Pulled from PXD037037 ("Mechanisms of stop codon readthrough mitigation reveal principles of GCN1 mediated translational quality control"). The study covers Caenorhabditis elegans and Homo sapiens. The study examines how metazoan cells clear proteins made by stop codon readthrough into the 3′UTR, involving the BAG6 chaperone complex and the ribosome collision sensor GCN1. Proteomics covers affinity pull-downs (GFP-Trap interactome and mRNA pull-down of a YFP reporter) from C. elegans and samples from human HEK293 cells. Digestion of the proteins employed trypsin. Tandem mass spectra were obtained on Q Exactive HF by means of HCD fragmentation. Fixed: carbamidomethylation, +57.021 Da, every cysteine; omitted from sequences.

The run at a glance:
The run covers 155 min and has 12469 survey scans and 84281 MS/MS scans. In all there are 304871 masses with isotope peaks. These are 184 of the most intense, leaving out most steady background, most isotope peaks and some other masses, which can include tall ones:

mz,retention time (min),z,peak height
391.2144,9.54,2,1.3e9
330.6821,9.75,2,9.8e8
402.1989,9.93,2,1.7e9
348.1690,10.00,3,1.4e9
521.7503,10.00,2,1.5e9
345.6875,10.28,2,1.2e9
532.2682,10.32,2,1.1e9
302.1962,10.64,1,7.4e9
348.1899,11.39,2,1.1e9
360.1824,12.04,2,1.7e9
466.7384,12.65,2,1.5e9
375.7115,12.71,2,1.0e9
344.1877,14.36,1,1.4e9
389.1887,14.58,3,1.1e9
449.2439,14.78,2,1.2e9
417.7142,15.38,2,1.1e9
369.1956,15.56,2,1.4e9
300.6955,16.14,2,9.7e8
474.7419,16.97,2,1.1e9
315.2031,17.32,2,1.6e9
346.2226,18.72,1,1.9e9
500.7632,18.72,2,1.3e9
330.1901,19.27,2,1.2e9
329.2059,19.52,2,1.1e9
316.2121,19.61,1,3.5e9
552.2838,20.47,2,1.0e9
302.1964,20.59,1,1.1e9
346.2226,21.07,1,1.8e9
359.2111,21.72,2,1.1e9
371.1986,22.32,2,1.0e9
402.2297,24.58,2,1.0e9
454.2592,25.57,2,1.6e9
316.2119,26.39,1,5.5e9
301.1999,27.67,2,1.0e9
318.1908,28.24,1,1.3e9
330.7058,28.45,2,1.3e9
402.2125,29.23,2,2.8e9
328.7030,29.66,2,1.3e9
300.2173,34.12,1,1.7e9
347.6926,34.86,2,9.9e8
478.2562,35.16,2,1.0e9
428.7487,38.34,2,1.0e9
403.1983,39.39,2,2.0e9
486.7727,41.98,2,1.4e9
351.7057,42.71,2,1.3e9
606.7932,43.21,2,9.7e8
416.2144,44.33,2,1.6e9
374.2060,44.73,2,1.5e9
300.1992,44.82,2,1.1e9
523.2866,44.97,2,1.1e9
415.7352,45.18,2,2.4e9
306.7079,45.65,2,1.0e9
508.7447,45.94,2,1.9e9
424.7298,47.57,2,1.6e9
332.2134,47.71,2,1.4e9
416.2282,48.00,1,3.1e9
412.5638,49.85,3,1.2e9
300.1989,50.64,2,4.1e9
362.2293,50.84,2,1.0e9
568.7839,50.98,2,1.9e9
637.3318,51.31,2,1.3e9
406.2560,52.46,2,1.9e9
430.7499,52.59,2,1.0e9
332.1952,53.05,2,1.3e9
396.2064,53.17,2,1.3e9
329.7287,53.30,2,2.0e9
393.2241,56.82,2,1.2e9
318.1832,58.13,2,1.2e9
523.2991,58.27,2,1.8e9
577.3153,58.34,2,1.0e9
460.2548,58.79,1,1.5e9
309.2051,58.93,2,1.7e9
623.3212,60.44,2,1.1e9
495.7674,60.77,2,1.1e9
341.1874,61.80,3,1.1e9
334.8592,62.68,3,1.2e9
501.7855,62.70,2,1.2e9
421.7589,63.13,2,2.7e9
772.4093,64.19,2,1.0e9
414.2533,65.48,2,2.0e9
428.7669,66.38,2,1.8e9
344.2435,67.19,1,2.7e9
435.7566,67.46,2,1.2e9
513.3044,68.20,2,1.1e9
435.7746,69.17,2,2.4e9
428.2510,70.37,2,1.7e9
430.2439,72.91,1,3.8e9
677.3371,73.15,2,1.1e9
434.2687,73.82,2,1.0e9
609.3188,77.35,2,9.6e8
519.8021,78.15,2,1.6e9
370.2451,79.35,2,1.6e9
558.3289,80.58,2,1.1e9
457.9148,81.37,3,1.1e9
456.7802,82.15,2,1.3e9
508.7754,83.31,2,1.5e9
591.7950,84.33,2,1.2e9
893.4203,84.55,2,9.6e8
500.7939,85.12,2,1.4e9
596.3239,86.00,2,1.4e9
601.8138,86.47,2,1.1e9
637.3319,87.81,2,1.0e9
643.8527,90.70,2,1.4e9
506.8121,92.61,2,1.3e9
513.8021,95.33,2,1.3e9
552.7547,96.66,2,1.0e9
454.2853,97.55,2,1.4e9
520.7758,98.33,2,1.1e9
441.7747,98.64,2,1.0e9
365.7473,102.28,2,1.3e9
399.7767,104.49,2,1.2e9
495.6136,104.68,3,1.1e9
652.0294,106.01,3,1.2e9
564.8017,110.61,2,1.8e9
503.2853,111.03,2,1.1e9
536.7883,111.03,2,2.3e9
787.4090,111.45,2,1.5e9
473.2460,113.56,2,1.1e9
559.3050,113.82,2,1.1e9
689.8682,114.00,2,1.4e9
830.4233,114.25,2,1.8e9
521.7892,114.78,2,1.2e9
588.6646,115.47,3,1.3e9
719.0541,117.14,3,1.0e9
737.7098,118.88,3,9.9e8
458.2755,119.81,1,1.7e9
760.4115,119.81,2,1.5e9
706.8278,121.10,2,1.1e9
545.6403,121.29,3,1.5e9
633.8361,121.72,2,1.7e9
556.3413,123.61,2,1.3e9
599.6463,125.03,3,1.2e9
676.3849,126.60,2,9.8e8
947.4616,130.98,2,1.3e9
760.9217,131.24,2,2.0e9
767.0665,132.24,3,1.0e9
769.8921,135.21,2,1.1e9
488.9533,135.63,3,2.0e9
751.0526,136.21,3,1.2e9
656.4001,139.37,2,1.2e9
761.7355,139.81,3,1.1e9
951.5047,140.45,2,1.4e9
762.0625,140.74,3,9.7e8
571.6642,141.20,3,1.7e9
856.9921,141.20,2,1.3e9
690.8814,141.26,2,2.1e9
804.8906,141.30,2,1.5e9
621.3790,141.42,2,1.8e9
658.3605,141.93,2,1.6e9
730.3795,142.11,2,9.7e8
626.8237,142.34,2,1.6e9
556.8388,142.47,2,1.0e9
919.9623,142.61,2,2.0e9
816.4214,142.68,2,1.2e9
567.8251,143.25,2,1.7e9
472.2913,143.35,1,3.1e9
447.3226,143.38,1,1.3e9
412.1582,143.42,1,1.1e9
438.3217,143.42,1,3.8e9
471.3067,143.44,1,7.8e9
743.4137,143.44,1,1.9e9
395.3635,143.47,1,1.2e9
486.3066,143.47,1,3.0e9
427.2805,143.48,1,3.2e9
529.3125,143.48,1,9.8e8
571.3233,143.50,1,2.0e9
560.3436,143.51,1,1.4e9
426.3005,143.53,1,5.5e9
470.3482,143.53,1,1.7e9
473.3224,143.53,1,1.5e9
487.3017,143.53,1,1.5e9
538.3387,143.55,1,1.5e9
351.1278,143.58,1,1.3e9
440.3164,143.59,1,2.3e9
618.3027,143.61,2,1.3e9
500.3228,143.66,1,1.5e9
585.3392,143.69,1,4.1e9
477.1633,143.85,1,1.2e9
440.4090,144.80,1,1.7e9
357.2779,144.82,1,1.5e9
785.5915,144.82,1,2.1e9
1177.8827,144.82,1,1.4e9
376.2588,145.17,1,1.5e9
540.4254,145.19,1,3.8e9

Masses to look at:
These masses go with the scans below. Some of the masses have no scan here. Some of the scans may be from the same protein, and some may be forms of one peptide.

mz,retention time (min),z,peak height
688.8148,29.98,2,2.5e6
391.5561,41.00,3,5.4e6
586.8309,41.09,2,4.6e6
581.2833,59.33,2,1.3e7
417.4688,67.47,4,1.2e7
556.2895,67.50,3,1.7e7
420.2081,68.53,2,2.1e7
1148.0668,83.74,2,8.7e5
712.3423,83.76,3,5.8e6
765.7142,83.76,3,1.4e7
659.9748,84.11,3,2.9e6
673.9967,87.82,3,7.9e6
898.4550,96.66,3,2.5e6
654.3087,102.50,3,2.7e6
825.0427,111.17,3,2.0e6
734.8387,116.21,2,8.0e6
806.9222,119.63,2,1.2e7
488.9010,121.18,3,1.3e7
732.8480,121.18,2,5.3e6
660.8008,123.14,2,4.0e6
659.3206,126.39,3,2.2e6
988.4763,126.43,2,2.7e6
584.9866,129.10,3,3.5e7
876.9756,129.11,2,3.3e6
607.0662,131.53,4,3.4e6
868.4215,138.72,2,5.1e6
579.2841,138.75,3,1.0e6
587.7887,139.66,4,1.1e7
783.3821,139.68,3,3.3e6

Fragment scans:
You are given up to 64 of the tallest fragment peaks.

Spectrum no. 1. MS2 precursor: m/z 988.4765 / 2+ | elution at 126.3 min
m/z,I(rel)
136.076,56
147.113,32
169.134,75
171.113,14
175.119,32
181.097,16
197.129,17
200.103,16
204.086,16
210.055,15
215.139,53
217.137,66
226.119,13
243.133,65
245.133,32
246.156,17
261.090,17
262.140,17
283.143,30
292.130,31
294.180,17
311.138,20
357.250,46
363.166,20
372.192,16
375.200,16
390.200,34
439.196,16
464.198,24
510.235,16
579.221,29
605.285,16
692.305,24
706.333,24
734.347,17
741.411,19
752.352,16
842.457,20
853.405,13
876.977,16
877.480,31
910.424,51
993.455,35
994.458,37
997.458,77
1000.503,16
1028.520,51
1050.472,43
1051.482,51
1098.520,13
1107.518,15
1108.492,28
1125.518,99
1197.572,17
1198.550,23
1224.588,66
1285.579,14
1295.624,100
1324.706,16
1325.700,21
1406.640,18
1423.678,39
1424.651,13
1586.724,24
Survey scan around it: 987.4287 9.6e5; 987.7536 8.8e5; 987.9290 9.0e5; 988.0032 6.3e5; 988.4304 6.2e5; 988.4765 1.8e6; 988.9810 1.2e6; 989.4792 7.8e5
Candidate: EIFYQAVQSGFTTEEAR - 99%
Interpreted peaks: y1 = 175.119; y2 = 246.156; y3 = 375.200; y5 = 605.285; y6 = 706.333; y7 = 853.405; y8 = 910.424; y9 = 997.458; y10 = 1125.518; y11 = 1224.588; y12 = 1295.624; y13 = 1423.678; y14 = 1586.724; b2 = 243.133; b3 = 390.200; b6 = 752.352; y10-H2O = 1107.518; y10-NH3 = 1108.492; y13-NH3 = 1406.640; b3-H2O = 372.192; b6-H2O = 734.347; a2 = 215.139; int AV = 171.113; int QA = 200.103; int FY-CO = 283.143; int YQ = 292.130; int FY = 311.138; int YQA = 363.166; int FYQ = 439.196; int FYQA = 510.235; Y immonium = 136.076
Another precursor seems to contribute: LMESDNSFGPGFLDSDDK [z=2] - y1 = 147.113; b2 = 245.133; y2 = 262.140; y4 = 464.198; y5 = 579.221; y6 = 692.305; y9 = 993.455; y10 = 1050.472

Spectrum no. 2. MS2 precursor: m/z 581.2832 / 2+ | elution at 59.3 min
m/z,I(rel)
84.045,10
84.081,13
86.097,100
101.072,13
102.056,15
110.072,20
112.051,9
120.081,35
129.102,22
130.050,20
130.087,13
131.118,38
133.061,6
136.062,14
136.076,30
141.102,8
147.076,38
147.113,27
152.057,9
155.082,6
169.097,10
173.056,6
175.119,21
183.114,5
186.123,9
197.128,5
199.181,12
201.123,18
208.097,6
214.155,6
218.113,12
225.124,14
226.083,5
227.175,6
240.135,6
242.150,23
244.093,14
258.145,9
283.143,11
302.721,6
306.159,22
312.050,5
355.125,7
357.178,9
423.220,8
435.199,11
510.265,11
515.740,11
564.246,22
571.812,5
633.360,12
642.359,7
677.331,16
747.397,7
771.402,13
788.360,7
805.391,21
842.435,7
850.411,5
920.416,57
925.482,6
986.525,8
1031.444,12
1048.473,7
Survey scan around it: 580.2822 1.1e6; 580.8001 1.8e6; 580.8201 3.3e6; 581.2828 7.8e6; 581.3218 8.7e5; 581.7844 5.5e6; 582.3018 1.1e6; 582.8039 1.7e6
Candidate: LQDQIEEMR - 99%
Interpreted peaks: y1 = 175.119; y2 = 306.159; y3 = 435.199; y4 = 564.246; y5 = 677.331; y6 = 805.391; y7 = 920.416; y8 = 1048.473; b2 = 242.150; b3 = 357.178; y6-NH3 = 788.360; y8-NH3 = 1031.444; y8-H2O++ = 515.740; b2-NH3 = 225.124; a2 = 214.155; E-H2O immonium = 84.045; L/I immonium = 86.097; Q immonium = 101.072; E immonium = 102.056

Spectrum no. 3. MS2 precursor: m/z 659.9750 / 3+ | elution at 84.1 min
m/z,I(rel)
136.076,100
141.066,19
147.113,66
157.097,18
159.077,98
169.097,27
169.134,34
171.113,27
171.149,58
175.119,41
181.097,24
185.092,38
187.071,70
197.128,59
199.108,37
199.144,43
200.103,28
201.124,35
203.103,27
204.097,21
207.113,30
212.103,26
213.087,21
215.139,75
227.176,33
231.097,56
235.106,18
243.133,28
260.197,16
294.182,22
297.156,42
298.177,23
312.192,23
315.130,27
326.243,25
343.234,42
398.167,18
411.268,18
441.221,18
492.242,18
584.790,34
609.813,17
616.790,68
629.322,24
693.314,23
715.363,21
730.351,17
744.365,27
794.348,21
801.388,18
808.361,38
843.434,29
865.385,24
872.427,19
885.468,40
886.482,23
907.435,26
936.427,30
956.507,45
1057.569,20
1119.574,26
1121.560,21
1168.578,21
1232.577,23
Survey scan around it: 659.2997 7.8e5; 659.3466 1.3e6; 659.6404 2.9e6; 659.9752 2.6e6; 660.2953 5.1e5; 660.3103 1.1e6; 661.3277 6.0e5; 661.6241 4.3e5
Candidate: DAQTELSPAQAATHDFM(ox)K as its M+1 isotope - 98%
Interpreted peaks: y1 = 147.113; y3 = 441.221; y5 = 693.314; y6 = 794.348; y7 = 865.385; y8 = 936.427; y11 = 1232.577; y11++ = 616.790; b2 = 187.071; b3 = 315.130; y4-CH4SO = 492.242; y6-CH4SO = 730.351; y7-CH4SO = 801.388; y8-CH4SO = 872.427; y11-CH4SO = 1168.578; y11-CH4SO++ = 584.790; b4-H2O = 398.167; a2 = 159.077; int PAQ = 297.156; int LSP = 298.177

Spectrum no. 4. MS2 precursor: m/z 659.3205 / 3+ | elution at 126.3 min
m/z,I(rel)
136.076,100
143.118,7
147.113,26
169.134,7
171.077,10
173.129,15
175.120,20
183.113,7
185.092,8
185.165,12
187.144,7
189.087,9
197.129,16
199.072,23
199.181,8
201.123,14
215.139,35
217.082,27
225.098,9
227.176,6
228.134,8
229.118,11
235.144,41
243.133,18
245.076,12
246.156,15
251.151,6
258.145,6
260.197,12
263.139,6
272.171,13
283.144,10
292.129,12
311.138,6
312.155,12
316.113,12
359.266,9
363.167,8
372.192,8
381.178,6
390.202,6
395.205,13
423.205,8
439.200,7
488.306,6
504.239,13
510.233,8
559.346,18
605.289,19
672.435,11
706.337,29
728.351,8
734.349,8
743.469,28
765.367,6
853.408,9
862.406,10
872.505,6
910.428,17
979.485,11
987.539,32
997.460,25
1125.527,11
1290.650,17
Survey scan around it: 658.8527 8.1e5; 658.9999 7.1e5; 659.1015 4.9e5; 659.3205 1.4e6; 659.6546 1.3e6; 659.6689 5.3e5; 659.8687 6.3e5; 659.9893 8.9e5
Same neutral mass as scan 1, in a different charge state and at about the same time. Shared peaks include that scan's y1, y2, y5, y6, y7, y8, y9 and y10.
Candidate: EIFYQAVQSGFTTEEAR - 99%
Interpreted peaks: y1 = 175.120; y2 = 246.156; y4 = 504.239; y5 = 605.289; y6 = 706.337; y7 = 853.408; y8 = 910.428; y9 = 997.460; y10 = 1125.527; b2 = 243.133; b3 = 390.202; b8 = 979.485; b3-H2O = 372.192; b6-H2O = 734.349; a2 = 215.139; int SGF = 292.129; int YQA = 363.167; int FYQ = 439.200; int FYQA = 510.233; Y immonium = 136.076

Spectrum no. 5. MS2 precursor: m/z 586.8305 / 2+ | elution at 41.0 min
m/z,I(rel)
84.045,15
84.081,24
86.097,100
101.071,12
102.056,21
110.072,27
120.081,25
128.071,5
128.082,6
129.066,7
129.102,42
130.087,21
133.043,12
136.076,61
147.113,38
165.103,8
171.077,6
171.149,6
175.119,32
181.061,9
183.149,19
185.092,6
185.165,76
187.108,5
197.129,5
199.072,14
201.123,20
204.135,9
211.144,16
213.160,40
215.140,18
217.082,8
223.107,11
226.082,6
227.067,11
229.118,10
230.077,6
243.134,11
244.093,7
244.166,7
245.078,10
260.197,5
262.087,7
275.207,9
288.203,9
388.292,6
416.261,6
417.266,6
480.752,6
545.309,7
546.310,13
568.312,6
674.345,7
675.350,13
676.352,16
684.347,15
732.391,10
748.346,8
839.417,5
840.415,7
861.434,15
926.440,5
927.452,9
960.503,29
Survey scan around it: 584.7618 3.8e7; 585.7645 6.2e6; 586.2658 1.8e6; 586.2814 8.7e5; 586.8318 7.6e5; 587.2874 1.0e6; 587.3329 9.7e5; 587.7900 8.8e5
Candidate: LVVENDDLKK - 99%
Interpreted peaks: y1 = 147.113; y2 = 275.207; y3 = 388.292; y6 = 732.391; y7 = 861.434; y8 = 960.503; y8++ = 480.752; b2 = 213.160; y1-H2O = 129.102; y1-NH3 = 130.087; a2 = 185.165; E-H2O immonium = 84.045; K-NH3 immonium = 84.081; L/I immonium = 86.097; E immonium = 102.056

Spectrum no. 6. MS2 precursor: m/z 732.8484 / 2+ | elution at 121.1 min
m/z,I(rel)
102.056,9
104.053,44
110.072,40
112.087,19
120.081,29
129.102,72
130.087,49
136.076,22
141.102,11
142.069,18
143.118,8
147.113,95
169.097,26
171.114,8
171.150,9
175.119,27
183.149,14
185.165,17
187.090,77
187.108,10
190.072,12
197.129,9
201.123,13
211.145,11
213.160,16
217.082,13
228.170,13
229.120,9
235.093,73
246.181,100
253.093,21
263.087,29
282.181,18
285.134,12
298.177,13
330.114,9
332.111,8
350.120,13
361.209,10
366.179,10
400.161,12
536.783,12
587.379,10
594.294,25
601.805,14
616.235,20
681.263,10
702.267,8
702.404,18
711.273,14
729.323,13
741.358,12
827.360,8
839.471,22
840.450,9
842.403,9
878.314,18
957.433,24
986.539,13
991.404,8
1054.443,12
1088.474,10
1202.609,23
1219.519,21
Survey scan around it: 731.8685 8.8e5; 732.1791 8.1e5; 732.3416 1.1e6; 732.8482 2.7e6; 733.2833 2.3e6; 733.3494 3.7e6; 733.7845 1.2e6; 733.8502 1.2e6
Candidate: MMSEFHDLLDVK - 99%
Interpreted peaks: y1 = 147.113; y2 = 246.181; y3 = 361.209; y5 = 587.379; y6 = 702.404; y7 = 839.471; y8 = 986.539; y10 = 1202.609; y10++ = 601.805; b2 = 263.087; b3 = 350.120; b7 = 878.314; b8 = 991.404; b10 = 1219.519; y1-H2O = 129.102; y1-NH3 = 130.087; y2-H2O = 228.170; b3-H2O = 332.111; a2 = 235.093; int DL-CO = 201.123; int SE = 217.082; int DL = 229.120; int HD = 253.093; int FH = 285.134; int HDL = 366.179; int FHD = 400.161; E immonium = 102.056; M immonium = 104.053; H immonium = 110.072; F immonium = 120.081

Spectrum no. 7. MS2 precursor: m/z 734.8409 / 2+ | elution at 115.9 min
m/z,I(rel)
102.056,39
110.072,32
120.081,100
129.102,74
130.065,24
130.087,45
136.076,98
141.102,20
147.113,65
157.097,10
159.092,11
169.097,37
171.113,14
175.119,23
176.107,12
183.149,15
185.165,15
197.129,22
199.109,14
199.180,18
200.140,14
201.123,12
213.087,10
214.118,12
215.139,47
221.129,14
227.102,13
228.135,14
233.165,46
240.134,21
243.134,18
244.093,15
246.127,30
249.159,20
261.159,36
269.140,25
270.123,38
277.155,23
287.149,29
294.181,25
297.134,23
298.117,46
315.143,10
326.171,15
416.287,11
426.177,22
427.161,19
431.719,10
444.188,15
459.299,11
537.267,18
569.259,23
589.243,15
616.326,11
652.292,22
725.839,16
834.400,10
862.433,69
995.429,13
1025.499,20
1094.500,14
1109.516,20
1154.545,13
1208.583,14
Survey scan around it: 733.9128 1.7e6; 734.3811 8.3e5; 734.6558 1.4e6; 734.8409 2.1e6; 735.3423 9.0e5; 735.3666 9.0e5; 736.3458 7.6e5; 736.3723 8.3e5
Candidate: QWEYPIDNEFK - 99%
Interpreted peaks: y1 = 147.113; y2 = 294.181; y4 = 537.267; y5 = 652.292; y7 = 862.433; y7++ = 431.719; y8 = 1025.499; y9 = 1154.545; b2 = 315.143; b3 = 444.188; y1-H2O = 129.102; y1-NH3 = 130.087; y2-NH3 = 277.155; y9-NH3++ = 569.259; b2-H2O = 297.134; b2-NH3 = 298.117; b3-H2O = 426.177; b3-NH3 = 427.161; b4-H2O = 589.243; a2 = 287.149; precursor-H2O++ = 725.839; int NE = 244.093; int PID = 326.171; E immonium = 102.056; F immonium = 120.081; Y immonium = 136.076; W immonium = 159.092

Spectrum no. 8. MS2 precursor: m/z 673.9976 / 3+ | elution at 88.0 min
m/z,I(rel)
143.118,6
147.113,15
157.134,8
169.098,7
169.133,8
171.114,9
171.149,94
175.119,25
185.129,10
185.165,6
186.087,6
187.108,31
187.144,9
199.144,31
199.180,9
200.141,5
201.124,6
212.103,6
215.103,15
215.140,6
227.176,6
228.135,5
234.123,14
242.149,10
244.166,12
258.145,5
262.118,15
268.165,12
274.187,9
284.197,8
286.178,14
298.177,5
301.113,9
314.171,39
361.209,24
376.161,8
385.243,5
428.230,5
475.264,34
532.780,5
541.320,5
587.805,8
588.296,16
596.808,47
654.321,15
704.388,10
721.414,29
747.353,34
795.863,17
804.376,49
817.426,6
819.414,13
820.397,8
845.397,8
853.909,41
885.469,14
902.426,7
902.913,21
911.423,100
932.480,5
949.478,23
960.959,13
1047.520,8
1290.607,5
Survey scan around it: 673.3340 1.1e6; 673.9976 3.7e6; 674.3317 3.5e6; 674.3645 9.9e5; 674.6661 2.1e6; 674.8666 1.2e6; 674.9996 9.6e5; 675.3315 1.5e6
Candidate: VVDVNGEDQDIDYLNRR - 99%
Interpreted peaks: y1 = 175.119; y5 = 721.414; y5++ = 361.209; y7++ = 475.264; y8++ = 532.780; y9++ = 596.808; y10++ = 654.321; y12++ = 747.353; y13++ = 804.376; y14++ = 853.909; y15++ = 911.423; y16++ = 960.959; b2 = 199.144; b3 = 314.171; y4-NH3 = 541.320; y5-NH3 = 704.388; y6-NH3 = 819.414; y8-NH3 = 1047.520; y9-H2O++ = 587.805; y9-NH3++ = 588.296; y10-NH3 = 1290.607; y13-NH3++ = 795.863; y14-NH3++ = 845.397; y15-H2O++ = 902.426; y15-NH3++ = 902.913; a2 = 171.149; a3 = 286.178; int VD-CO = 187.108; int LN-CO = 200.141; int VD = 215.103; int LN = 228.135; int NGE = 301.113

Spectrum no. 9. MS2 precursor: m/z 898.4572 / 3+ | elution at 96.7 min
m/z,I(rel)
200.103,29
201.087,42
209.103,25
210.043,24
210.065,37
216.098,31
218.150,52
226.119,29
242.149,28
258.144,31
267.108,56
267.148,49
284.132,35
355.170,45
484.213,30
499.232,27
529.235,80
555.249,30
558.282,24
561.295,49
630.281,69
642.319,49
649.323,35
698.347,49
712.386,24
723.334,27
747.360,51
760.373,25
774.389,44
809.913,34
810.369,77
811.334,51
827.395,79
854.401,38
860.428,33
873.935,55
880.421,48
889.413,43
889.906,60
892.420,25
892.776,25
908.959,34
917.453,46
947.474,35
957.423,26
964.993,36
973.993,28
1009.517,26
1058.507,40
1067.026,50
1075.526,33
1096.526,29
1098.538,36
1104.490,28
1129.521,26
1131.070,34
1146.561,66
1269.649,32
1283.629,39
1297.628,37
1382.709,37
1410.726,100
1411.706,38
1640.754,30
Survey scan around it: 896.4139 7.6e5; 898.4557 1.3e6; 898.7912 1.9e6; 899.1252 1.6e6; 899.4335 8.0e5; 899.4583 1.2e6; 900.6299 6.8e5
Candidate: LERELAGAEEQALHAQSIADQSQAK - 99%
Interpreted peaks: y2 = 218.150; y5 = 561.295; y7 = 747.360; y8 = 860.428; y9 = 947.474; y10 = 1075.526; y11 = 1146.561; y12 = 1283.629; y12++ = 642.319; b6 = 712.386; b10 = 1098.538; b12 = 1297.628; b12++ = 649.323; b13 = 1410.726; b14++ = 774.389; b15++ = 809.913; b16++ = 873.935; b17++ = 917.453; b18++ = 973.993; b19++ = 1009.517; b20++ = 1067.026; b21++ = 1131.070; y10-NH3 = 1058.507; y16-NH3++ = 854.401; b18-H2O++ = 964.993; precursor-NH3+++ = 892.776; int QA = 200.103; int AE = 201.087; int HA = 209.103; int QS = 216.098; int LAG = 242.149

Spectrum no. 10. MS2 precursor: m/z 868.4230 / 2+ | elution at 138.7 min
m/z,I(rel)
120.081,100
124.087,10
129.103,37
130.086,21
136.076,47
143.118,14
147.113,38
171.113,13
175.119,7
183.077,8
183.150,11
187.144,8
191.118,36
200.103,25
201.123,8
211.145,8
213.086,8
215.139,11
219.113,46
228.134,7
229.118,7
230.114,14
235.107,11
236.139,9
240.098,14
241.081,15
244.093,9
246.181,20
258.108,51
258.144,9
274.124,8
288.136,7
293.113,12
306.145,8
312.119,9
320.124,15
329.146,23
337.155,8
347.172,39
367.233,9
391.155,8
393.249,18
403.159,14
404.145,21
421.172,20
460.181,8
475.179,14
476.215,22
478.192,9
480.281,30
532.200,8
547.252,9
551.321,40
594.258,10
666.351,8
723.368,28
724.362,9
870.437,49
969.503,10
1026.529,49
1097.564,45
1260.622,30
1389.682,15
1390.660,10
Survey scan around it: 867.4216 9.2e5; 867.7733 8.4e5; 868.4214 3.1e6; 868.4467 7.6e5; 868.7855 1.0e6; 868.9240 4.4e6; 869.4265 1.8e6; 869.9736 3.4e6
Candidate: FAQEYAGVFGDASFVK - 99%
Interpreted peaks: y1 = 147.113; y2 = 246.181; y3 = 393.249; y4 = 480.281; y5 = 551.321; y6 = 666.351; y7 = 723.368; y8 = 870.437; y9 = 969.503; y10 = 1026.529; y11 = 1097.564; y12 = 1260.622; y13 = 1389.682; b2 = 219.113; b3 = 347.172; b4 = 476.215; y1-H2O = 129.103; y1-NH3 = 130.086; a2 = 191.118; int AQ = 200.103; int AGV = 228.134; int QE-CO = 230.114; int YA = 235.107; int QE-H2O = 240.098; int GDA = 244.093; int QE = 258.108; int ASF-H2O = 288.136; int EY = 293.113; int ASF = 306.145; int FGD = 320.124; int AQE = 329.146; int QEY-H2O = 403.159; int QEY = 421.172; F immonium = 120.081; Y immonium = 136.076

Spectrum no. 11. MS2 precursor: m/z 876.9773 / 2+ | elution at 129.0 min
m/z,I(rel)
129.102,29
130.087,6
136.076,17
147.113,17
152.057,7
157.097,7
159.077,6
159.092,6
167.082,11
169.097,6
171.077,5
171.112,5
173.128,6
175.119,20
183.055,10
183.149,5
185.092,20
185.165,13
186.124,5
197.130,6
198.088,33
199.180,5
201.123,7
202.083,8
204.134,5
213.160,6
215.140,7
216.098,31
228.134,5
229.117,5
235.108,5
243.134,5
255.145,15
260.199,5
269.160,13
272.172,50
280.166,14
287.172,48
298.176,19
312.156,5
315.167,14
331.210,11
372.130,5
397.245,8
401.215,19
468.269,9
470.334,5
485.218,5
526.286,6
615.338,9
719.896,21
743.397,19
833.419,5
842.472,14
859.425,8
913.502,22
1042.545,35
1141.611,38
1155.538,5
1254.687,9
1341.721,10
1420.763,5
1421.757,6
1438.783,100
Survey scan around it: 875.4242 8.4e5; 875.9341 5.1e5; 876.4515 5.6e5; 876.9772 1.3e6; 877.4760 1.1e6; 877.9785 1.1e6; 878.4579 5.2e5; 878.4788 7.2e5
Candidate: ASGVPSIVEAVQFHGVR - 99%
Interpreted peaks: y1 = 175.119; y3 = 331.210; y4 = 468.269; y5 = 615.338; y6 = 743.397; y7 = 842.472; y8 = 913.502; y9 = 1042.545; y10 = 1141.611; y11 = 1254.687; y12 = 1341.721; y13 = 1438.783; y13++ = 719.896; b2 = 159.077; b3 = 216.098; b4 = 315.167; y13-H2O = 1420.763; y13-NH3 = 1421.757; b3-H2O = 198.088; a4 = 287.172; int GV-CO = 129.102; int GV = 157.097; int PS-H2O = 167.082; int AV = 171.112; int SI-CO = 173.128; int PS = 185.092; int IV-CO = 185.165; int VP = 197.130; int SI = 201.123; int IV = 213.160; int VQ = 228.134; int VE = 229.117; int PSI-H2O = 280.166; int PSI = 298.176; int VPSI = 397.245; int PSIVE = 526.286

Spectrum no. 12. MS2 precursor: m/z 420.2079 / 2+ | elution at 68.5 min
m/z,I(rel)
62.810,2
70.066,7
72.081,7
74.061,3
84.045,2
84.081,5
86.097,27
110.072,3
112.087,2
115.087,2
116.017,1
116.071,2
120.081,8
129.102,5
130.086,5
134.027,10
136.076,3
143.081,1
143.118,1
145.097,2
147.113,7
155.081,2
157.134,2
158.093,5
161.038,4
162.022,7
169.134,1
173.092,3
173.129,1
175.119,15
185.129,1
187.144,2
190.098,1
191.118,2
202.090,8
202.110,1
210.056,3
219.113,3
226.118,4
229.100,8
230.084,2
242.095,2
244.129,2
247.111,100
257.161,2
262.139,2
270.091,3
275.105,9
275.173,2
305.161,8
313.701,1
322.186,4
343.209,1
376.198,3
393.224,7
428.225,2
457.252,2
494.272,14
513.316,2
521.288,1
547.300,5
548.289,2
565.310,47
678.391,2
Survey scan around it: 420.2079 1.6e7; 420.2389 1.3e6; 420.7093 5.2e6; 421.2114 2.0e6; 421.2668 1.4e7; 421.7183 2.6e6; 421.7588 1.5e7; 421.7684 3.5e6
Candidate: unknown

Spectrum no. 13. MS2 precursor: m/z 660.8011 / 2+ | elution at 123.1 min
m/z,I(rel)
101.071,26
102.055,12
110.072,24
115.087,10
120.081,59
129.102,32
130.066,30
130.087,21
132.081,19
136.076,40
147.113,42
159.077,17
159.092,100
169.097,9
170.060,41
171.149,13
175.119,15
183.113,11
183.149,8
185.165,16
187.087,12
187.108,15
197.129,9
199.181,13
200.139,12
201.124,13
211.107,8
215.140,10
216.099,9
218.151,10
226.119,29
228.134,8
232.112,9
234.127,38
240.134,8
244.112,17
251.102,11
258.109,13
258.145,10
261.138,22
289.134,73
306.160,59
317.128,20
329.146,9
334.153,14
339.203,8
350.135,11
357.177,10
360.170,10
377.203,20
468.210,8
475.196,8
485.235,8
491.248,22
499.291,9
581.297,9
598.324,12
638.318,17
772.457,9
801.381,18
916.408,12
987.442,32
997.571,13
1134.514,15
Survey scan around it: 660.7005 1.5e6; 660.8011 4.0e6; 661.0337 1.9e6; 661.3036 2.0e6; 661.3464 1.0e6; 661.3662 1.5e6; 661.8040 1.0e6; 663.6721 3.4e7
Candidate: WFADYFNTEK - 99%
Interpreted peaks: y1 = 147.113; y3 = 377.203; y4 = 491.248; y5 = 638.318; y6 = 801.381; y7 = 916.408; y8 = 987.442; y9 = 1134.514; b2 = 334.153; y1-H2O = 129.102; y1-NH3 = 130.087; y2-H2O = 258.145; a2 = 306.160; int ADY = 350.135; E immonium = 102.055; F immonium = 120.081; Y immonium = 136.076; W immonium = 159.092

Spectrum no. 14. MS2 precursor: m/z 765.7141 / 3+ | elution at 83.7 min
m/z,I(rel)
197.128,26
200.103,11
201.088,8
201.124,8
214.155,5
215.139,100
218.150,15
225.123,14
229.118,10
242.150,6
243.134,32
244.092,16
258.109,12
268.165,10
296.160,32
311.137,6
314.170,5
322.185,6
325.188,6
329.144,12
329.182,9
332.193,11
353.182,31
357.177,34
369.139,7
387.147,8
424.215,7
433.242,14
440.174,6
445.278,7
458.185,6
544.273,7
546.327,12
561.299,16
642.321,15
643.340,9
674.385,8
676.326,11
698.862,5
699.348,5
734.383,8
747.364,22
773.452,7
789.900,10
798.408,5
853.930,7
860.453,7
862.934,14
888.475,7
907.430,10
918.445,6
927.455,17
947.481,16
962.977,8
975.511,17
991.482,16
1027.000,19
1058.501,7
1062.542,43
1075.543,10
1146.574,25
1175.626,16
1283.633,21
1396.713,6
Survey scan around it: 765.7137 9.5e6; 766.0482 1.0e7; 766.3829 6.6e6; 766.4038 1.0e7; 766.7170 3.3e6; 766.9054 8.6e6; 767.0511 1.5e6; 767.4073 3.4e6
Against scan 9, this peptide measures about 398.23 Da lighter. Recurring here: scan 9's y2, y5, y7, y9, y10, y11, y12 and y12++.
Candidate: ELAGAEEQALHAQSIADQSQAK - 99%
Interpreted peaks: y2 = 218.150; y4 = 433.242; y5 = 561.299; y6 = 676.326; y7 = 747.364; y8 = 860.453; y9 = 947.481; y10 = 1075.543; y11 = 1146.574; y12 = 1283.633; y12++ = 642.321; y13 = 1396.713; y13++ = 698.862; y14++ = 734.383; y15++ = 798.408; y16++ = 862.934; y17++ = 927.455; y18++ = 962.977; y19++ = 991.482; y20++ = 1027.000; b2 = 243.134; b3 = 314.170; y2-NH3 = 201.124; y3-NH3 = 329.182; y5-NH3 = 544.273; y10-NH3 = 1058.501; y15-NH3++ = 789.900; y16-H2O++ = 853.930; y17-H2O++ = 918.445; b2-H2O = 225.123; b3-H2O = 296.160; b4-H2O = 353.182; b5-H2O = 424.215; a2 = 215.139; int QA = 200.103; int AE = 201.088; int LAG = 242.150; int DQ = 244.092; int EQ = 258.109; int EQA-H2O = 311.137; int ALH = 322.185; int EQA = 329.144; int AEEQ = 458.185

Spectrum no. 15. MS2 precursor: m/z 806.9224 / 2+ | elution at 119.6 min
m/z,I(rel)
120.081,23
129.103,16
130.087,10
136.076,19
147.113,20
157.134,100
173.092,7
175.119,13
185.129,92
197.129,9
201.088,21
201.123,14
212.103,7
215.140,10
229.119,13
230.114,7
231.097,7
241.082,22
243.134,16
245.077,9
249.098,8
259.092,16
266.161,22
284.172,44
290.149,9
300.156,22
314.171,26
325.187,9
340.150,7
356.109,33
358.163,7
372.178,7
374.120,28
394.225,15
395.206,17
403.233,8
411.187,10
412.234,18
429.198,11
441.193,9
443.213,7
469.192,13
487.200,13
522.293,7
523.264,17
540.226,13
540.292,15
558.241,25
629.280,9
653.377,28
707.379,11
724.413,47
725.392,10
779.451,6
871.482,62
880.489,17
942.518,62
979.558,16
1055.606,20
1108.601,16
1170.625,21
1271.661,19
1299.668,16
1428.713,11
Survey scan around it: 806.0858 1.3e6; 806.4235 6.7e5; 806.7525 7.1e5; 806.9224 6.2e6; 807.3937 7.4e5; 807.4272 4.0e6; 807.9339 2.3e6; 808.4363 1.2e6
Candidate: ALEEDLAFALQQHK - 99%
Interpreted peaks: y1 = 147.113; y2 = 284.172; y3 = 412.234; y4 = 540.292; y5 = 653.377; y6 = 724.413; y7 = 871.482; y8 = 942.518; y9 = 1055.606; y10 = 1170.625; y11 = 1299.668; y12 = 1428.713; b2 = 185.129; b3 = 314.171; b4 = 443.213; b5 = 558.241; y1-H2O = 129.103; y1-NH3 = 130.087; y2-H2O = 266.161; y3-NH3 = 395.206; y4-NH3 = 523.264; y6-NH3 = 707.379; b5-H2O = 540.226; a2 = 157.134; int DL-CO = 201.123; int LE-CO = 215.140; int DL = 229.119; int EE-CO = 231.097; int EE-H2O = 241.082; int LE = 243.134; int ED = 245.077; int EE = 259.092; int AFA = 290.149; int DLA = 300.156; int EDL-H2O = 340.150; int EED-H2O = 356.109; int EDL = 358.163; int LEE = 372.178; int EED = 374.120; int LAFA = 403.233; int EDLA = 429.198; F immonium = 120.081

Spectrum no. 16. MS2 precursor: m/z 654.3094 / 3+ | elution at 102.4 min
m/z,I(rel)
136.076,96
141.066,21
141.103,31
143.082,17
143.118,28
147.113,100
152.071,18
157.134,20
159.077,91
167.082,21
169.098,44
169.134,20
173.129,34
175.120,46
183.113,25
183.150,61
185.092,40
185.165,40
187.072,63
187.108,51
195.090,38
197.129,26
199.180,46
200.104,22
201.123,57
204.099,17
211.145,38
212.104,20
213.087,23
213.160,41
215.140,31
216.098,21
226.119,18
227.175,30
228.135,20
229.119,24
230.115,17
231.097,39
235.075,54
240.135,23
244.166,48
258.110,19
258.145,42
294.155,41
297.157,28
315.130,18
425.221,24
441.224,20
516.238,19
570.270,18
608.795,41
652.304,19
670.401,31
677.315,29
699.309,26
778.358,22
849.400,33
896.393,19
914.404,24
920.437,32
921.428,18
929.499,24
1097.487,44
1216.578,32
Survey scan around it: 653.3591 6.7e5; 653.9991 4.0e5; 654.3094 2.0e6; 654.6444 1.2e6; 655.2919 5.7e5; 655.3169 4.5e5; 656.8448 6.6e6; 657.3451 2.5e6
Candidate: DAQTELSPAQAATHDFMK - 99%
Interpreted peaks: y1 = 147.113; y3 = 425.221; y5 = 677.315; y6 = 778.358; y7 = 849.400; y8 = 920.437; y11 = 1216.578; y11++ = 608.795; y12++ = 652.304; b2 = 187.072; b3 = 315.130; y9-NH3++ = 516.238; b9-NH3 = 896.393; a2 = 159.077; int PAQ = 297.157

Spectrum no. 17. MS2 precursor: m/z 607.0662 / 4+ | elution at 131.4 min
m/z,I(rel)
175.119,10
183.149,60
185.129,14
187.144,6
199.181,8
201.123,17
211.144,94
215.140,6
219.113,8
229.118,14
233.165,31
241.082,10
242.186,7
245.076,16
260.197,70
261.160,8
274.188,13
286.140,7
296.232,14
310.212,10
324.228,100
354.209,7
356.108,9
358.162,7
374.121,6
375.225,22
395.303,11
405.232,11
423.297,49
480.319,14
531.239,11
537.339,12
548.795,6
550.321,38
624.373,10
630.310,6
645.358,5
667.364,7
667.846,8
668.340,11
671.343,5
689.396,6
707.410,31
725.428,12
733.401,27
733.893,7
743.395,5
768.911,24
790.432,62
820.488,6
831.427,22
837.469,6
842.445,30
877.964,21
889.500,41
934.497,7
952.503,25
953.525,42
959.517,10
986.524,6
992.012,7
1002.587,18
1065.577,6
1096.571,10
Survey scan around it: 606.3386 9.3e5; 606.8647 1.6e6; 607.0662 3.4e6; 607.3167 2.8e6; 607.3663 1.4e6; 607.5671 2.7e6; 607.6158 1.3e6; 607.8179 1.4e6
Compared with scan 15, the neutral mass is about 812.41 Da heavier. Shared peaks include scan 15's b2. Shifted by that mass: that scan's y1 to 959.517 (y8 here), y2 to 1096.571 (y9 here).
Candidate: ALEEDLAFALQQHKGELEEVR - 99%
Interpreted peaks: y1 = 175.119; y2 = 274.188; y5 = 645.358; y7 = 831.427; y8 = 959.517; y9 = 1096.571; y9++ = 548.795; y12++ = 733.401; y13++ = 768.911; y14++ = 842.445; y15++ = 877.964; y16++ = 934.497; y17++ = 992.012; b2 = 185.129; y11-H2O++ = 667.846; y11-NH3++ = 668.340

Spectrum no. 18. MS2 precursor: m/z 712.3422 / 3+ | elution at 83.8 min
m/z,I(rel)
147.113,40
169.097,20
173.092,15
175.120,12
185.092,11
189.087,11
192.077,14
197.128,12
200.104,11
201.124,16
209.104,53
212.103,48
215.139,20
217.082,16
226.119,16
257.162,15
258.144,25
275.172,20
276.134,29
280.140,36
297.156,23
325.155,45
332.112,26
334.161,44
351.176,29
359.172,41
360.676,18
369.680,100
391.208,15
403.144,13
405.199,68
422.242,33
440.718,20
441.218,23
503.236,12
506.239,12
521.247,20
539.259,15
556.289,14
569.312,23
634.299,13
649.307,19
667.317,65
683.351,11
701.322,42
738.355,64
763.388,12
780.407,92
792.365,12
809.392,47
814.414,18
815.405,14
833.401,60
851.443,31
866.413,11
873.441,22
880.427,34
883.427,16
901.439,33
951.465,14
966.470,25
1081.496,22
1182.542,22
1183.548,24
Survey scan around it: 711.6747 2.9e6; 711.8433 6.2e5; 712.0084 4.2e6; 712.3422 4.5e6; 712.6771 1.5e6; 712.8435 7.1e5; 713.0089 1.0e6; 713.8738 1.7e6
Candidate: RDAQTELSPAQAATHDFM(ox)K as its M+2 isotope - 55%
Interpreted peaks: y1 = 147.113; y3 = 441.218; b6 = 701.322; b7 = 814.414; b8 = 901.439; b8-H2O = 883.427; a8 = 873.441

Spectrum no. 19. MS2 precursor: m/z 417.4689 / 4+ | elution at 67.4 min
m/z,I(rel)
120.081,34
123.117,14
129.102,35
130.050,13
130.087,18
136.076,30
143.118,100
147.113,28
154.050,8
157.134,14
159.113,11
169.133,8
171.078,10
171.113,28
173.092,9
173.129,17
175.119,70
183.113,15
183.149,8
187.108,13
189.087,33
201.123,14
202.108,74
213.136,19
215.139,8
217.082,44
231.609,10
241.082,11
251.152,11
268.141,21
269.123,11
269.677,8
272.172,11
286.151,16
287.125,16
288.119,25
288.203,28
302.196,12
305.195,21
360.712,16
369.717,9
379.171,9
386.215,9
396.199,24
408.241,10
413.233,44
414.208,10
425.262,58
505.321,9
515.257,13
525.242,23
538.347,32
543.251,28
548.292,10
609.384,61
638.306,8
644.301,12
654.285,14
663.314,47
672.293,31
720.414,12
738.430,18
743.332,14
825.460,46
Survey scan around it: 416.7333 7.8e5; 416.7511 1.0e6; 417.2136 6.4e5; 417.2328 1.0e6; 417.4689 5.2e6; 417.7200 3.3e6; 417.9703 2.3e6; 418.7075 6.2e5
Candidate: ERQEEAVSEAIHLR - 99%
Interpreted peaks: y1 = 175.119; y2 = 288.203; y3 = 425.262; y3++ = 213.136; y4 = 538.347; y4++ = 269.677; y5 = 609.384; y5++ = 305.195; y6 = 738.430; y6++ = 369.717; y7 = 825.460; y7++ = 413.233; b2 = 286.151; b3 = 414.208; b4 = 543.251; b5 = 672.293; b6 = 743.332; y6-H2O = 720.414; y6-H2O++ = 360.712; b2-H2O = 268.141; b2-NH3 = 269.123; b3-H2O = 396.199; b4-H2O = 525.242; b5-H2O = 654.285; a3 = 386.215; a4 = 515.257; a5 = 644.301; int AV-CO = 143.118; int VS-CO = 159.113; int AV = 171.113; int VS = 187.108; int SE-CO = 189.087; int SE = 217.082; int IH = 251.152; int SEA = 288.119

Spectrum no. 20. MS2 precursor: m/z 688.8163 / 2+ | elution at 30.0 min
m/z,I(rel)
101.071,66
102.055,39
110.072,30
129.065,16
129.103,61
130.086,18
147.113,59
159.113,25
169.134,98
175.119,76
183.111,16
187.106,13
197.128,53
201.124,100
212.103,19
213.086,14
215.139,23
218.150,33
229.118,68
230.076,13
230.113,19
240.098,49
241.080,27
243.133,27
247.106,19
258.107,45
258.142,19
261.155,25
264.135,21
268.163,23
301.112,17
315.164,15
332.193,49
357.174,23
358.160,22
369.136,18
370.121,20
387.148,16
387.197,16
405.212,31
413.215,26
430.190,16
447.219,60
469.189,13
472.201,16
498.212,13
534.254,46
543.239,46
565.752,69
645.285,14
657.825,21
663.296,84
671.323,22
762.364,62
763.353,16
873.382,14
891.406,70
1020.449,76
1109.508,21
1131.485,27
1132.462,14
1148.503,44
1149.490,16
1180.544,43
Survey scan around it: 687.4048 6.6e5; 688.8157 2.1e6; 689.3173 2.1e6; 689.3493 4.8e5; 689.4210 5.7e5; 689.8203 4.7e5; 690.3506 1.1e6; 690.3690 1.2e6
Candidate: VEQEEVEETER - 99%
Interpreted peaks: y1 = 175.119; y3 = 405.212; y4 = 534.254; y5 = 663.296; y6 = 762.364; y7 = 891.406; y8 = 1020.449; y9 = 1148.503; b2 = 229.118; b3 = 357.174; y3-H2O = 387.197; y5-H2O = 645.285; y9-NH3 = 1131.485; y9-H2O++ = 565.752; b4-NH3 = 469.189; a2 = 201.124; int EEV = 358.160; int EQE = 387.148; Q immonium = 101.071; E immonium = 102.055

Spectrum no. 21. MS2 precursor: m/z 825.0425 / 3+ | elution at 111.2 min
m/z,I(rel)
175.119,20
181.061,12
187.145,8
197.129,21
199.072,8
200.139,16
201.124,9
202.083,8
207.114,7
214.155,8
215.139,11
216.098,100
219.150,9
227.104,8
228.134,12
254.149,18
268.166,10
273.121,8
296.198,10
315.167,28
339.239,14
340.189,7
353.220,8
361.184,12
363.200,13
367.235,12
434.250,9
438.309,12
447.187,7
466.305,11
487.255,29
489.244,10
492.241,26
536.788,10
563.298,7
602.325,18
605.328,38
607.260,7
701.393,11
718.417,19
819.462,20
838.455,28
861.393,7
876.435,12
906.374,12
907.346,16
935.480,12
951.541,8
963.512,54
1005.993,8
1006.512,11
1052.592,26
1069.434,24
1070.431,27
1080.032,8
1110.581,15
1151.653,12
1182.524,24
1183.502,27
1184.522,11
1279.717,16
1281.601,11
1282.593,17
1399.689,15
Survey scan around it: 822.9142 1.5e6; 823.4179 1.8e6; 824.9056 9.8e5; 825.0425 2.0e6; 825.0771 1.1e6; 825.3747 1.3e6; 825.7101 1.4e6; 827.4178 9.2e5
Candidate: SANSSLSNNGGGDDSFGSTLLETSR - 90%
Interpreted peaks: y1 = 175.119; y3 = 363.200; y4 = 492.241; y5 = 605.328; y6 = 718.417; y7 = 819.462; y9 = 963.512; y10 = 1110.581; b3 = 273.121; b5 = 447.187; y6-NH3 = 701.393; y24-H2O++ = 1184.522; int LSN = 315.167

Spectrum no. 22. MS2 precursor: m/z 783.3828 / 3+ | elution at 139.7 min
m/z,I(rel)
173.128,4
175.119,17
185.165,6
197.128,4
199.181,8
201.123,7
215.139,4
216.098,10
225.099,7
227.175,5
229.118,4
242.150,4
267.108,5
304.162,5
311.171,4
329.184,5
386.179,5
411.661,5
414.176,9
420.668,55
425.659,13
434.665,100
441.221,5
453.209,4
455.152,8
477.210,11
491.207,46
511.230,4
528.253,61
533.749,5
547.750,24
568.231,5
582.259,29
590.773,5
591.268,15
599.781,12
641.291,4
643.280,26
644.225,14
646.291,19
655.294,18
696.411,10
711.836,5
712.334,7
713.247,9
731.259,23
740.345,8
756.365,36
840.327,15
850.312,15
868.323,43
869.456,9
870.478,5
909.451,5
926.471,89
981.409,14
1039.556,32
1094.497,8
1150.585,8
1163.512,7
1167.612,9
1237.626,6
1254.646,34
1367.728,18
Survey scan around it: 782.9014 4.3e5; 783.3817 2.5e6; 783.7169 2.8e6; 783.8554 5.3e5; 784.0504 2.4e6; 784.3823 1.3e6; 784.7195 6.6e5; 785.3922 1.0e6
Candidate: (ac)-SFHDDSHILSQLGILDSHER - 99%
Interpreted peaks: y1 = 175.119; y2 = 304.162; y3 = 441.221; y4 = 528.253; y5 = 643.280; y6 = 756.365; y7 = 869.456; y8 = 926.471; y9 = 1039.556; y10 = 1167.612; y11 = 1254.646; y12 = 1367.728; b3 = 414.176; b6 = 731.259; b7 = 868.323; b7++ = 434.665; b8 = 981.409; b8++ = 491.207; b9 = 1094.497; b9++ = 547.750; b10++ = 591.268; b11++ = 655.294; b12++ = 711.836; b13++ = 740.345; y4-NH3 = 511.230; y8-NH3 = 909.451; y10-NH3 = 1150.585; y11-NH3 = 1237.626; b6-H2O = 713.247; b7-H2O = 850.312; b7-H2O++ = 425.659; b10-H2O = 1163.512; b10-H2O++ = 582.259; b11-H2O++ = 646.291; a3 = 386.179; a7 = 840.327; int LS-CO = 173.128; int IL-CO = 199.181; int LS = 201.123; int SQ = 216.098; int SH = 225.099; int IL = 227.175; int LD = 229.118; int QL = 242.150; int HE = 267.108; int LSQ-H2O = 311.171; int LSQ = 329.184; int DSHI = 453.209; int HDDS = 455.152; b12++ iso1 = 712.334

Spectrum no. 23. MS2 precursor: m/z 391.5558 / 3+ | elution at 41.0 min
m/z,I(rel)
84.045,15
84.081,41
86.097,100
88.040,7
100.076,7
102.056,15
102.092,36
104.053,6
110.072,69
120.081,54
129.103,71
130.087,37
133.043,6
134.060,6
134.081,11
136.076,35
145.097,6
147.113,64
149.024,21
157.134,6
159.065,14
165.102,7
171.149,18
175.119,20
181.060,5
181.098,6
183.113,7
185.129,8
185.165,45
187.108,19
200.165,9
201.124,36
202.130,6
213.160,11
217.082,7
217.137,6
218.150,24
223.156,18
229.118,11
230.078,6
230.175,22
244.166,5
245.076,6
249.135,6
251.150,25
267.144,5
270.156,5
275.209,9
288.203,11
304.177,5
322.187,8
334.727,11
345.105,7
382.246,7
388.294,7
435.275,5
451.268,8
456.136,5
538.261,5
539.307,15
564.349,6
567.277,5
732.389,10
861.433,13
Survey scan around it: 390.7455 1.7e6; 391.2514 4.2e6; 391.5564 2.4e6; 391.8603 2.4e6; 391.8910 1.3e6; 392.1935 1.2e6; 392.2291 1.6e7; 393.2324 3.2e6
The same neutral mass as scan 5, in a different charge state and at about the same time. Recurring here: scan 5's b2, y1, y2, y3, y6 and y7.
Candidate: LVVENDDLKK - 99%
Interpreted peaks: y1 = 147.113; y2 = 275.209; y3 = 388.294; y6 = 732.389; y7 = 861.433; b2 = 213.160; y1-H2O = 129.103; y1-NH3 = 130.087; a2 = 185.165; int NDD = 345.105; E-H2O immonium = 84.045; K-NH3 immonium = 84.081; L/I immonium = 86.097; D immonium = 88.040; E immonium = 102.056

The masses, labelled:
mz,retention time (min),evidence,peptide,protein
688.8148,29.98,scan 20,VEQEEVEETER,mrps-31
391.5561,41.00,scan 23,LVVENDDLKK,lmn-1
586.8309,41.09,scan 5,LVVENDDLKK,lmn-1
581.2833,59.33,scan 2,LQDQIEEMR,lmn-1
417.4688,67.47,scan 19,ERQEEAVSEAIHLR,lmn-1
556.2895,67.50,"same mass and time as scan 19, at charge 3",ERQEEAVSEAIHLR,lmn-1
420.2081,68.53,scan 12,unassigned,-
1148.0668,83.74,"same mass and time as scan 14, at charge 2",ELAGAEEQALHAQSIADQSQAK,lmn-1
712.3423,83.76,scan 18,RDAQTELSPAQAATHDFM(ox)K as its M+2 isotope (uncertain),"uba-5, if the peptide is right"
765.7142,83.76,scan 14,ELAGAEEQALHAQSIADQSQAK,lmn-1
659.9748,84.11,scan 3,DAQTELSPAQAATHDFM(ox)K as its M+1 isotope,uba-5
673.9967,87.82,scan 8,VVDVNGEDQDIDYLNRR,lmn-1
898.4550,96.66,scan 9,LERELAGAEEQALHAQSIADQSQAK,lmn-1
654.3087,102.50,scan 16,DAQTELSPAQAATHDFMK,uba-5
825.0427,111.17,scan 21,SANSSLSNNGGGDDSFGSTLLETSR,lmn-1
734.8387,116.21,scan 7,QWEYPIDNEFK,mrps-31
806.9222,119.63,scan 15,ALEEDLAFALQQHK,lmn-1
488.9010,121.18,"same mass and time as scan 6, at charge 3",MMSEFHDLLDVK,lmn-1
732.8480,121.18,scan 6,MMSEFHDLLDVK,lmn-1
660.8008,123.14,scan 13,WFADYFNTEK,mrps-31
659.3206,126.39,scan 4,EIFYQAVQSGFTTEEAR,mrps-31
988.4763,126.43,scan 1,EIFYQAVQSGFTTEEAR,mrps-31
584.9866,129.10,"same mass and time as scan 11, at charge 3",ASGVPSIVEAVQFHGVR,gop-3
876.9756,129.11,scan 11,ASGVPSIVEAVQFHGVR,gop-3
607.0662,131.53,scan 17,ALEEDLAFALQQHKGELEEVR,lmn-1
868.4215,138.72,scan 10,FAQEYAGVFGDASFVK,gop-3
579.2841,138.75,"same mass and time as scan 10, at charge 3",FAQEYAGVFGDASFVK,gop-3
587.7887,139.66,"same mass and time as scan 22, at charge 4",(ac)-SFHDDSHILSQLGILDSHER,pdtf-1
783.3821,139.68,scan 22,(ac)-SFHDDSHILSQLGILDSHER,pdtf-1

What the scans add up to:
- Scans 1, 4, 7, 13 and 20: 4 peptides of Small ribosomal subunit protein mS31 (mrps-31, Q09261). These scans cover residues 135-151, 180-190, 287-297 and 355-364 of its 383 residues.
- Scans 2, 5, 6, 8, 9, 14, 15, 17, 19, 21 and 23: 10 peptides of Lamin-1 (lmn-1, Q21443). These scans cover residues 18-42, 137-161, 172-181, 213-233, 255-263, 290-303, 355-366 and 420-436 of its 566 residues.
- Scans 10 and 11: 2 peptides of SAM50-like protein gop-3 (gop-3, P46576). These scans cover residues 16-32 and 258-273 of its 434 residues.